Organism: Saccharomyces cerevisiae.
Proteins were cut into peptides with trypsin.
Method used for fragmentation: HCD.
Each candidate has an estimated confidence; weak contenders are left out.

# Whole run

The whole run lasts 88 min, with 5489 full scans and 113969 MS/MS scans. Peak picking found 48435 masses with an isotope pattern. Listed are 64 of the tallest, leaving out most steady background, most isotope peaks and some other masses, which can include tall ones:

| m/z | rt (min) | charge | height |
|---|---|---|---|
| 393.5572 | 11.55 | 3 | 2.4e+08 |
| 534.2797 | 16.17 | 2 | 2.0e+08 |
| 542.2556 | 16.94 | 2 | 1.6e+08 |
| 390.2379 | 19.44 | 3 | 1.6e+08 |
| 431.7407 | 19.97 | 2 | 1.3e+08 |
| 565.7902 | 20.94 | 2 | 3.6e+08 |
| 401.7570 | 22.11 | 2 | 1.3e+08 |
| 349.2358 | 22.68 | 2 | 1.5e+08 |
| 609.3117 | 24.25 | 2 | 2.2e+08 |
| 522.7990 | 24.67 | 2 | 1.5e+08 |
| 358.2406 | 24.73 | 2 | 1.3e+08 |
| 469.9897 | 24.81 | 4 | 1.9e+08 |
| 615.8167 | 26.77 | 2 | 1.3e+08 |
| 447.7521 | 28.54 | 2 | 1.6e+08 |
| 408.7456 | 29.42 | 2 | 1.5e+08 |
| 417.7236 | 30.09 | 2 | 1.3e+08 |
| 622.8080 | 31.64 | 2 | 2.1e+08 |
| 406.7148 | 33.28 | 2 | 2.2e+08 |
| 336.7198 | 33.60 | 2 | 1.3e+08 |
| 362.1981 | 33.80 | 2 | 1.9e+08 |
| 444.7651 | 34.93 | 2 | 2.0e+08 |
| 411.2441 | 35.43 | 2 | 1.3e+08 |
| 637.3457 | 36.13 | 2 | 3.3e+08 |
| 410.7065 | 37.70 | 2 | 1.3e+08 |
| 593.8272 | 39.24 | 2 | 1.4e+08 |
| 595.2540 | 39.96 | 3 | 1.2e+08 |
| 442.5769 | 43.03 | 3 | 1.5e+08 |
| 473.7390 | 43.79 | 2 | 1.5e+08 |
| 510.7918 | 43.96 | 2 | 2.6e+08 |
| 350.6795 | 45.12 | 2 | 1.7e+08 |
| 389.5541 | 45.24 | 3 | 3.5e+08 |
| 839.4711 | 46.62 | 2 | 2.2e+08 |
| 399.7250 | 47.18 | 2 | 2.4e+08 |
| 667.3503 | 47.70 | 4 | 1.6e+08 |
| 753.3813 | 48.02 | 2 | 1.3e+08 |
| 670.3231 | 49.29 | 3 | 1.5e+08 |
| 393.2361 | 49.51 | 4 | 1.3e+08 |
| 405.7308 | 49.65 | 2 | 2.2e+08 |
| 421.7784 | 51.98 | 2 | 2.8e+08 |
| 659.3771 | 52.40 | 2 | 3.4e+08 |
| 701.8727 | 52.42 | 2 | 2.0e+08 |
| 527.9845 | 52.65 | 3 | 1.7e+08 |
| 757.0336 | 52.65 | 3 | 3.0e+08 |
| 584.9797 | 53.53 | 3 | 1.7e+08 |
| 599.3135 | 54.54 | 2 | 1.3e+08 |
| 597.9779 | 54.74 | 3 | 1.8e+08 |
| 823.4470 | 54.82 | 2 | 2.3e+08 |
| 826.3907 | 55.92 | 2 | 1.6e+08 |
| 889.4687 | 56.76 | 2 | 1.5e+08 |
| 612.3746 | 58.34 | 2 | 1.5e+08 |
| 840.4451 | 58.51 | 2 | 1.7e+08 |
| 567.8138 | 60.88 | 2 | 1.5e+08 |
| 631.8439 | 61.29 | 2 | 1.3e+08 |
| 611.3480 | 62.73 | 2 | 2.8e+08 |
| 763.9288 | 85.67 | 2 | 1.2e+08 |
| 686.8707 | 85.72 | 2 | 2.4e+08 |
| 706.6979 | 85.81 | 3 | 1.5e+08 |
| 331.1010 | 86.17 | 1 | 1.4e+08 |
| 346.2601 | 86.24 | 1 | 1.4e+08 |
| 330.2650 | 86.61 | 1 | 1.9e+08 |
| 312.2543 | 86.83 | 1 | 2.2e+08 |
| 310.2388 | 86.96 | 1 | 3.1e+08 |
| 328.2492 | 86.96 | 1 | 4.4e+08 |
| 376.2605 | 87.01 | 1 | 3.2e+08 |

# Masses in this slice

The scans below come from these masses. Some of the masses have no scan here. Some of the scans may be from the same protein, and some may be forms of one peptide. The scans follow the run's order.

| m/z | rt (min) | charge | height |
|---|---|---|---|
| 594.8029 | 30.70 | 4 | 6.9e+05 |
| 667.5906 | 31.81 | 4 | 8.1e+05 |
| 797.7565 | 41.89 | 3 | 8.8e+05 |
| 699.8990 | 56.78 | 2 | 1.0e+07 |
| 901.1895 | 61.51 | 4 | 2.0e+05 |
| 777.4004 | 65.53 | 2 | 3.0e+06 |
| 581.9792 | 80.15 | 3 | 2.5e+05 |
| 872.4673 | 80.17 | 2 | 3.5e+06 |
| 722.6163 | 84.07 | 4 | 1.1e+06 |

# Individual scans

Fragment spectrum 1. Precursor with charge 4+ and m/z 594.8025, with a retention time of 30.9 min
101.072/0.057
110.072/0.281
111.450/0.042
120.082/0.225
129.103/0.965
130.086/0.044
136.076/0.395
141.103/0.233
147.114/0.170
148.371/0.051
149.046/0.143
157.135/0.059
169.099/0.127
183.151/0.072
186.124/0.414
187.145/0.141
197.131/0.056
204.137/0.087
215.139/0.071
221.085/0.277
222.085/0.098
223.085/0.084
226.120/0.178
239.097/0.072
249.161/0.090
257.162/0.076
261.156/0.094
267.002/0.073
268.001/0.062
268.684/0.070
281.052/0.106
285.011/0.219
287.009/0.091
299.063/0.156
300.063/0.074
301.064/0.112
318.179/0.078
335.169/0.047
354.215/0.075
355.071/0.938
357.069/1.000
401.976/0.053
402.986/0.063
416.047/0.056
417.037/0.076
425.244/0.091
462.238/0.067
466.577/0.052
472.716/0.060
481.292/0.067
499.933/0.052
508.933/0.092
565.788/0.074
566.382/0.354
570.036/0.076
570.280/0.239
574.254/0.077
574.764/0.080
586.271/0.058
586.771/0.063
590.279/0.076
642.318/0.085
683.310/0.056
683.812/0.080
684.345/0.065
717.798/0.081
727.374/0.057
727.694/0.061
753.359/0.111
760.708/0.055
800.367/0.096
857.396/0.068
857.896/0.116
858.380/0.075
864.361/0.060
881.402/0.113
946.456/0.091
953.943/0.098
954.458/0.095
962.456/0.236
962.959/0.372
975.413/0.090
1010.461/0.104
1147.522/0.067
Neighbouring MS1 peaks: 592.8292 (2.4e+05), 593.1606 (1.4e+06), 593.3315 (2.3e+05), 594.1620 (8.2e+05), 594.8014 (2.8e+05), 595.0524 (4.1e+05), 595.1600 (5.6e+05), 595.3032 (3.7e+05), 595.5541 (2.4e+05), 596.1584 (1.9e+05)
Match: VPAGKPLNSFAFHEQYQNSNK [firm]
Protein: Inorganic pyrophosphatase, mitochondrial (PPA2, P28239)
Interpreted peaks:
| m/z | ion |
|---|---|
| 129.103 | y1-H2O |
| 136.076 | imm Y |
| 962.959 | y16^2 M+1 |
| 110.072 | imm H |
| 962.456 | y16^2 |
| 120.082 | imm F |
| 226.120 | PAG internal |
| 147.114 | y1 |
| 857.896 | y14^2 M+1 |
| 881.402 | y7 |
| 753.359 | y6 |
| 1010.461 | y8 |
| 953.943 | y16-NH3^2 |
| 800.367 | y13^2 |
| 261.156 | y2 |
| 683.812 | y11^2 M+1 |
| 574.254 | y9^2 |
| 590.279 | y5 |
| 257.162 | AGK internal |
| 570.036 | y20^4 |
| 354.215 | PAGK internal |
| 857.396 | y14^2 |
| 1147.522 | y9 |
| 462.238 | y4 |
| 727.374 | y19^3 |
| 101.072 | imm Q |
| 683.310 | y11^2 |
| 197.131 | b2 |
| 130.086 | y1-NH3 |

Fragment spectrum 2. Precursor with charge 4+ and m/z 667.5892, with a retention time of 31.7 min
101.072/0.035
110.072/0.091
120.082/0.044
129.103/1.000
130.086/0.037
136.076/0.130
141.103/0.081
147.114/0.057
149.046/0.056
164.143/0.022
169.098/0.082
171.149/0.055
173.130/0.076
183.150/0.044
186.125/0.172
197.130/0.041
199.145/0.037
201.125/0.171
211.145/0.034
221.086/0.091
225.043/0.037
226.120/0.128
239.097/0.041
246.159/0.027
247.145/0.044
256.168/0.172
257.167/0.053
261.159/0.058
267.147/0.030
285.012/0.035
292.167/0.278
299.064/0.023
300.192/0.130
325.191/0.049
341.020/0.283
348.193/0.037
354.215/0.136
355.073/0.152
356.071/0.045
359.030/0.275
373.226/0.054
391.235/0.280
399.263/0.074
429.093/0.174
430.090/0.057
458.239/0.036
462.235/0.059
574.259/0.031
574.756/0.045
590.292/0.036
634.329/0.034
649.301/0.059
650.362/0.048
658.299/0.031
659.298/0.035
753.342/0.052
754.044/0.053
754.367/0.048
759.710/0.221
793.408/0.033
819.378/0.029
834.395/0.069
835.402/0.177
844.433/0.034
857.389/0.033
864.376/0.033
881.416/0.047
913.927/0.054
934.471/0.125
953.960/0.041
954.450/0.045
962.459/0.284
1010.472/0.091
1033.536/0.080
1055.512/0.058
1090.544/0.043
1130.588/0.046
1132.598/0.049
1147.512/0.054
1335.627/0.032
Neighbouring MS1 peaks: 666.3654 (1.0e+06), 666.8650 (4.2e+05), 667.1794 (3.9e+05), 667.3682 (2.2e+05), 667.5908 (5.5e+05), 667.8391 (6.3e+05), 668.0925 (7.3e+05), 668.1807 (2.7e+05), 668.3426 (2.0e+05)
Relative to scan 1, the neutral mass is about 291.15 Da heavier. The peaks in common include that scan's y5, y6, y7, y8, y9, y9^2, y14^2 and y16^2.
Match: YKVPAGKPLNSFAFHEQYQNSNK [firm]
Protein: Inorganic pyrophosphatase, mitochondrial (PPA2, P28239)
Interpreted peaks:
| m/z | ion |
|---|---|
| 129.103 | y1-H2O |
| 962.459 | y16^2 |
| 391.235 | b3 |
| 292.167 | b2 |
| 759.710 | y20^3 |
| 354.215 | PAGK internal |
| 136.076 | imm Y |
| 226.120 | PAG internal |
| 1010.472 | y8 |
| 110.072 | imm H |
| 462.235 | y4 |
| 261.159 | y2 |
| 147.114 | y1 |
| 1147.512 | y9 |
| 913.927 | y15^2 |
| 373.226 | b3-H2O |
| 753.342 | y6 |
| 325.191 | PLN internal |
| 881.416 | y7 |
| 574.756 | y9^2 M+1 |
| 120.082 | imm F |
| 1090.544 | y19^2 |
| 953.960 | y16-NH3^2 |
| 348.193 | y3 |
| 130.086 | y1-NH3 |
| 590.292 | y5 |
| 101.072 | imm Q |
| 864.376 | y7-NH3 |
| 857.389 | y14^2 |
| 574.259 | y9^2 |

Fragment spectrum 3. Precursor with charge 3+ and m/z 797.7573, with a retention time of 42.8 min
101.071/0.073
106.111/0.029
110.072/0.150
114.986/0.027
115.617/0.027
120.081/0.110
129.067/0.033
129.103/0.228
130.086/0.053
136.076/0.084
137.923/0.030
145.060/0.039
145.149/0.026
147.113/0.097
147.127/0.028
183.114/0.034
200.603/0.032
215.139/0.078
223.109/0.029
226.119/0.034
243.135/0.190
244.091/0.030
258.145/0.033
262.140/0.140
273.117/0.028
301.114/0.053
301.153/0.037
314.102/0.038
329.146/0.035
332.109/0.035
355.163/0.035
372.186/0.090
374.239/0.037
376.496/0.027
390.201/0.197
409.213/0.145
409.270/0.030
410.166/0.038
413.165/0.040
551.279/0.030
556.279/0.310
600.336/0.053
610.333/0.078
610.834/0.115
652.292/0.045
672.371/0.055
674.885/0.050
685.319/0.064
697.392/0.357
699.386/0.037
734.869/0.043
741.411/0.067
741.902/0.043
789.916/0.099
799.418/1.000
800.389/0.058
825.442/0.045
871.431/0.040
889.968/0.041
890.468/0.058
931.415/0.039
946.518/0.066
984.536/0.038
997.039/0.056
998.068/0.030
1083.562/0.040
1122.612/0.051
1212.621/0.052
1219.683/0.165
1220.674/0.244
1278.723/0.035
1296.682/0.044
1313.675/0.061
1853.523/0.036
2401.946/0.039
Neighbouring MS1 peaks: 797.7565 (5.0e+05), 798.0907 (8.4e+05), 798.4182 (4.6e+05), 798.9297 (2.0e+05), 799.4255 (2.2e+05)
Match: AGNGVTLEDSVKPPSQ(+0.98)IPPEVQK [fair]; AGN(+0.98)GVTLEDSVKPPSQIPPEVQK [speculative]
Protein: Inorganic pyrophosphatase, mitochondrial (PPA2, P28239), if the peptide is right
Interpreted peaks under the best match:
| m/z | ion |
|---|---|
| 697.392 | y6 |
| 1220.674 | y11 |
| 129.103 | y1-H2O |
| 243.135 | y4-H2O^2 |
| 610.834 | y11^2 |
| 147.113 | y1 |
| 101.071 | a2 |
| 946.518 | y17^2 |
| 890.468 | y16^2 M+1 |
| 997.039 | y18^2 |
| 600.336 | y5 |
| 130.086 | y1-NH3 |
| 674.885 | y12^2 |
| 825.442 | y15^2 |
| 889.968 | y16^2 |
| 314.102 | EDS-H2O internal |
| 374.239 | y3 |
| 332.109 | EDS internal |
| 129.067 | b2 |
| 258.145 | y2-NH3 |

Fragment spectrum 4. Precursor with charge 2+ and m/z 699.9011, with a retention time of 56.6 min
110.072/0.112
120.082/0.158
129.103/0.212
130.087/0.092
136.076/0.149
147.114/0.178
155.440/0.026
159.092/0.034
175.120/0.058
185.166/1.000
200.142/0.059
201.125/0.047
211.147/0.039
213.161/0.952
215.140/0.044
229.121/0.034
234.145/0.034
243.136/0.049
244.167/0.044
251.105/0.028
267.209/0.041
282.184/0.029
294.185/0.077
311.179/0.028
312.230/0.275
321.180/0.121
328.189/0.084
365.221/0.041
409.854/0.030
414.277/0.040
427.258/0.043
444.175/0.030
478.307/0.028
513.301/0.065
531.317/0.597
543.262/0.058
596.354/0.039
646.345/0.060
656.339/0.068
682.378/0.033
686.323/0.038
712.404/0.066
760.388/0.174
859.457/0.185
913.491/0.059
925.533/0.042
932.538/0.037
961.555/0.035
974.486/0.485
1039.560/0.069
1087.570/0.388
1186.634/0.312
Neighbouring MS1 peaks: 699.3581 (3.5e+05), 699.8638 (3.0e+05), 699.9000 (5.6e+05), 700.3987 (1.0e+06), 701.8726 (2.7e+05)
Match: VIVIDVNDPLSSK [firm]
Protein: Inorganic pyrophosphatase, mitochondrial (PPA2, P28239)
Interpreted peaks:
| m/z | ion |
|---|---|
| 185.166 | a2 |
| 213.161 | b2 |
| 531.317 | y5 |
| 974.486 | y9 |
| 1087.570 | y10 |
| 1186.634 | y11 |
| 312.230 | b3 |
| 129.103 | y1-H2O |
| 859.457 | y8 |
| 147.114 | y1 |
| 760.388 | y7 |
| 321.180 | y3 |
| 130.087 | y1-NH3 |
| 328.189 | VID internal |
| 646.345 | y6 |
| 201.125 | LS internal |
| 427.258 | VIDV internal |
| 211.147 | PL internal |
| 234.145 | y2 |
| 229.121 | ID internal |
| 444.175 | DVND internal |

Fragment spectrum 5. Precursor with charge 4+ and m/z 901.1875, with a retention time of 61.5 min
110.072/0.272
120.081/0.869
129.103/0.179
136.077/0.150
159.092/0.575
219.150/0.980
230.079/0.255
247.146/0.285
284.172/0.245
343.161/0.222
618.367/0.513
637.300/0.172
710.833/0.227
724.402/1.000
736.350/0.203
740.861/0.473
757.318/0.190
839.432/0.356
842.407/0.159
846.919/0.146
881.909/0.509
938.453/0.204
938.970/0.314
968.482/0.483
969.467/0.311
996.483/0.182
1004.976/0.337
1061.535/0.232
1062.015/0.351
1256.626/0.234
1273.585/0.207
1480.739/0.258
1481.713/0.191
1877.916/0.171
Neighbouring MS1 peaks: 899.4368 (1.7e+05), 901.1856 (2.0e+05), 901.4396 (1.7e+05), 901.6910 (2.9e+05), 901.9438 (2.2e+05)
Match: FVN(+0.98)NIFPYHGYIHNYGAIPQTWEDPTIEHK [speculative]; FVNN(+0.98)IFPYHGYIHNYGAIPQTWEDPTIEHK [speculative]; FVNNIFPYHGYIHN(+0.98)YGAIPQTWEDPTIEHK [speculative]
Protein: Inorganic pyrophosphatase, mitochondrial (PPA2, P28239)
Interpreted peaks under the best match:
| m/z | ion |
|---|---|
| 724.402 | y6 |
| 219.150 | a2 |
| 120.081 | imm F |
| 159.092 | imm W |
| 968.482 | y8 |
| 740.861 | y12^2 |
| 839.432 | y7 |
| 1004.976 | b17^2 |
| 969.467 | b16^2 |
| 247.146 | b2 |
| 110.072 | imm H |
| 230.079 | N(+0.98)N internal |
| 284.172 | y2 |
| 343.161 | N(+0.98)NI internal |
| 757.318 | PQTWED internal |
| 996.483 | b8 |
| 129.103 | y1-H2O |
| 136.077 | imm Y |

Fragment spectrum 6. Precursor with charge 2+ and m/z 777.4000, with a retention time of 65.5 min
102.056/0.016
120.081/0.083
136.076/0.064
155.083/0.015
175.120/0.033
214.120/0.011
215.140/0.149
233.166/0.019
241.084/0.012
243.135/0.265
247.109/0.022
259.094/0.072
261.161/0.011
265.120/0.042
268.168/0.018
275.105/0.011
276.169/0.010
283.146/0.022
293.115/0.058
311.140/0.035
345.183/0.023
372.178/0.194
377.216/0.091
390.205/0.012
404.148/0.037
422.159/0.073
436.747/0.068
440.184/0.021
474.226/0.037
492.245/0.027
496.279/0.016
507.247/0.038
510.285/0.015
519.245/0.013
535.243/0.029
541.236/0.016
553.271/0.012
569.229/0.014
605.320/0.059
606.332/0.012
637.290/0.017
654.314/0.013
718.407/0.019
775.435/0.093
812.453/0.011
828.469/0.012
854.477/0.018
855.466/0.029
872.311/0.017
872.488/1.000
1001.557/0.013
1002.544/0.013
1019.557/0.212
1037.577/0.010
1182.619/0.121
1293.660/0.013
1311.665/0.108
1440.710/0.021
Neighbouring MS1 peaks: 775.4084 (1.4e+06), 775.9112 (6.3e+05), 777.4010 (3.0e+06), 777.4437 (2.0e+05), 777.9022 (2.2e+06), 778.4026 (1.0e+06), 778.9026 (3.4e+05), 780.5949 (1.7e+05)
Match: IEEYFPGILDTTR [firm]
Protein: Inorganic pyrophosphatase, mitochondrial (PPA2, P28239)
Interpreted peaks:
| m/z | ion |
|---|---|
| 872.488 | y8 |
| 243.135 | b2 |
| 1019.557 | y9 |
| 372.178 | b3 |
| 215.140 | a2 |
| 1182.619 | y10 |
| 1311.665 | y11 |
| 775.435 | y7 |
| 377.216 | y3 |
| 120.081 | imm F |
| 422.159 | EEY internal |
| 259.094 | EE internal |
| 436.747 | y8^2 |
| 136.076 | imm Y |
| 293.115 | EY internal |
| 265.120 | EY-CO internal |
| 507.247 | a4 |
| 404.148 | EEY-H2O internal |
| 311.140 | YF internal |
| 175.120 | y1 |
| 855.466 | y8-NH3 |
| 535.243 | b4 |
| 492.245 | y4 |
| 283.146 | YF-CO internal |
| 1440.710 | y12 |
| 440.184 | EYF internal |
| 718.407 | y6 |
| 268.168 | PGI internal |
| 854.477 | y8-H2O |
| 102.056 | imm E |
| 496.279 | PGILD internal |
| 155.083 | PG internal |
| 510.285 | y9^2 |
| 569.229 | EEYF internal |
| 1293.660 | y11-H2O |
| 241.084 | EE-H2O internal |
| 275.105 | EY-H2O internal |
| 276.169 | y2 |

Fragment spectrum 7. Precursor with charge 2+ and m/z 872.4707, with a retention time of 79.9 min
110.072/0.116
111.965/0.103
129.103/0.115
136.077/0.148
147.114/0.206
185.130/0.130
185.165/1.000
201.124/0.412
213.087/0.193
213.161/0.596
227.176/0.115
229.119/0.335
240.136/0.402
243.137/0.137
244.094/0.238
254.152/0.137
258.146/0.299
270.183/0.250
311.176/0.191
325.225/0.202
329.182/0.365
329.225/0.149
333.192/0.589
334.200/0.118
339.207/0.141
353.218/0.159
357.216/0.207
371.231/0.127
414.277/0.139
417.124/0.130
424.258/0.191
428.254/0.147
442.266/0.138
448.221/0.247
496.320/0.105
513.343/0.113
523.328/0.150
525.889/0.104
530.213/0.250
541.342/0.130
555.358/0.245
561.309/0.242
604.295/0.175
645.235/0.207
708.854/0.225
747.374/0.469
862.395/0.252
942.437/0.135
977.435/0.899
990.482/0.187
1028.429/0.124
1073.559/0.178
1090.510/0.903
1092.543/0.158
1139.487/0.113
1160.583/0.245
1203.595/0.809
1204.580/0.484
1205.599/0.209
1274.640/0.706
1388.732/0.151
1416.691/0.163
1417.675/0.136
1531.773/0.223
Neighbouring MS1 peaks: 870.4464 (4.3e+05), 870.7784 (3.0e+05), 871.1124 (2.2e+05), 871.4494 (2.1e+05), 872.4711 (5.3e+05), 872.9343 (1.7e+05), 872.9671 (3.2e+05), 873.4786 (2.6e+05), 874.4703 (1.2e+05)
Match: VLGSLALIDDGELDWK [good]
Protein: Inorganic pyrophosphatase, mitochondrial (PPA2, P28239)
Interpreted peaks:
| m/z | ion |
|---|---|
| 185.165 | a2 |
| 1090.510 | y9 |
| 977.435 | y8 |
| 1203.595 | y10 |
| 1274.640 | y11 |
| 213.161 | b2 |
| 333.192 | y2 |
| 747.374 | y6 |
| 201.124 | SL internal |
| 240.136 | LGS-H2O internal |
| 329.182 | GSLA internal |
| 229.119 | ID internal |
| 258.146 | LGS internal |
| 862.395 | y7 |
| 270.183 | b3 |
| 448.221 | y3 |
| 561.309 | y4 |
| 1531.773 | y14 |
| 357.216 | b4 |
| 147.114 | y1 |
| 523.328 | b6-H2O |
| 339.207 | b4-H2O |
| 243.137 | EL internal |
| 541.342 | b6 |
| 185.130 | LA internal |
| 371.231 | LGSL internal |
| 129.103 | y1-H2O |
| 227.176 | LI internal |
| 513.343 | a6 |

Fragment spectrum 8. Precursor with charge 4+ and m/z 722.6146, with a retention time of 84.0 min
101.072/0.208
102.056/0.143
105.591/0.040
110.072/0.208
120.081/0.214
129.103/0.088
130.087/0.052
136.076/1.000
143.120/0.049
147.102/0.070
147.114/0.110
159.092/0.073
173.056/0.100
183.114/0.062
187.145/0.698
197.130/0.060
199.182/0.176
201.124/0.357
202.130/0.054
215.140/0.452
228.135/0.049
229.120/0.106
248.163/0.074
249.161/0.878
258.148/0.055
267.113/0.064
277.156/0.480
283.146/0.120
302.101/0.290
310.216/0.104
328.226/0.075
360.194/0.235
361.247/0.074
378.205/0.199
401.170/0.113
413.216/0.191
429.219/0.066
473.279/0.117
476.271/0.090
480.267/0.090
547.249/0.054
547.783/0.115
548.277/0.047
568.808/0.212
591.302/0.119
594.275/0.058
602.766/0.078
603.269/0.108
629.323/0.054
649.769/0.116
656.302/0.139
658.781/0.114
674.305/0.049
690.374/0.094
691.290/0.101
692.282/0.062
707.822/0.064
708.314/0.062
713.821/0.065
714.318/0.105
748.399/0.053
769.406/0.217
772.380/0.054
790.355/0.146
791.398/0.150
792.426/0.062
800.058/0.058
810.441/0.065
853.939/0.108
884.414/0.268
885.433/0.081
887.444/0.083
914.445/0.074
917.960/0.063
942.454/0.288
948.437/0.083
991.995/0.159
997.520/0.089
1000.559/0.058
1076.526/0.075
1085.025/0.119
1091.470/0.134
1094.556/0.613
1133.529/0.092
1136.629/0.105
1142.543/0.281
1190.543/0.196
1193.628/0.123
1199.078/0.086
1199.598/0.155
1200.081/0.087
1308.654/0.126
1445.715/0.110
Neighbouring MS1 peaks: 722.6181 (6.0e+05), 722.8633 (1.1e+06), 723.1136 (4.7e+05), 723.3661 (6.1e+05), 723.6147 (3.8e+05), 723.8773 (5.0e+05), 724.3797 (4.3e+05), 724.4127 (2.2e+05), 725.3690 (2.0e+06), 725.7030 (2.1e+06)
Match: YLTLLN(+0.98)GEVGSFFHDVPLDLNEHEK [good]
Protein: Inorganic pyrophosphatase, mitochondrial (PPA2, P28239)
Interpreted peaks:
| m/z | ion |
|---|---|
| 136.076 | imm Y |
| 249.161 | a2 |
| 187.145 | LT-CO internal |
| 1094.556 | y9 |
| 277.156 | b2 |
| 215.140 | LT internal |
| 201.124 | LN(+0.98)-CO internal |
| 302.101 | N(+0.98)GE internal |
| 942.454 | y16^2 |
| 1142.543 | y20^2 |
| 884.414 | y7 |
| 360.194 | b3-H2O |
| 120.081 | imm F |
| 110.072 | imm H |
| 378.205 | b3 |
| 413.216 | y3 |
| 991.995 | y17^2 |
| 102.056 | imm E |
| 656.302 | y5 |
| 1308.654 | y11 |
| 1193.628 | y10 |
| 1085.025 | y19^2 |
| 473.279 | b4-H2O |
| 547.783 | y9^2 |
| 401.170 | N(+0.98)GEV internal |
| 147.114 | y1 |
| 1445.715 | y12 |
| 229.120 | LN(+0.98) internal |
| 310.216 | VPL internal |
| 173.056 | N(+0.98)G internal |
| 1133.529 | y20-H2O^2 |
| 997.520 | y8 |
| 129.103 | y1-H2O |
| 1199.078 | y21^2 |
| 887.444 | b8-H2O |
| 328.226 | LTL internal |
| 1076.526 | y9-H2O |
| 914.445 | b24^3 |
| 267.113 | EH internal |
| 197.130 | VP internal |
| 258.148 | y2-H2O |
| 130.087 | y1-NH3 |
| 228.135 | LN internal |

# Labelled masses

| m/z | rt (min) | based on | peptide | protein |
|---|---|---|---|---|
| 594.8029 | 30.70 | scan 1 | VPAGKPLNSFAFHEQYQNSNK | PPA2 |
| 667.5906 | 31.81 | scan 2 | YKVPAGKPLNSFAFHEQYQNSNK | PPA2 |
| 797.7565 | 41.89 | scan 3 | AGNGVTLEDSVKPPSQ(+0.98)IPPEVQK (uncertain) | PPA2, if the peptide is right |
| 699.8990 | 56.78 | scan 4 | VIVIDVNDPLSSK | PPA2 |
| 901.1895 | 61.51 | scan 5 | FVN(+0.98)NIFPYHGYIHNYGAIPQTWEDPTIEHK (site uncertain) | PPA2 |
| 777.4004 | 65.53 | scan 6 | IEEYFPGILDTTR | PPA2 |
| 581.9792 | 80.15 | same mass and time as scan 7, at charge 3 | VLGSLALIDDGELDWK | PPA2 |
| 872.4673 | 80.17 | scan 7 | VLGSLALIDDGELDWK | PPA2 |
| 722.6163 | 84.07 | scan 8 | YLTLLN(+0.98)GEVGSFFHDVPLDLNEHEK | PPA2 |

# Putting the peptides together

- Scans 1, 2, 4, 5, 6, 7 and 8: 7 peptides of Inorganic pyrophosphatase, mitochondrial (PPA2, P28239). These scans cover residues 50-74, 112-141, 176-204, 211-223 and 229-251 of its 310 residues. Scan 3 may belong here too.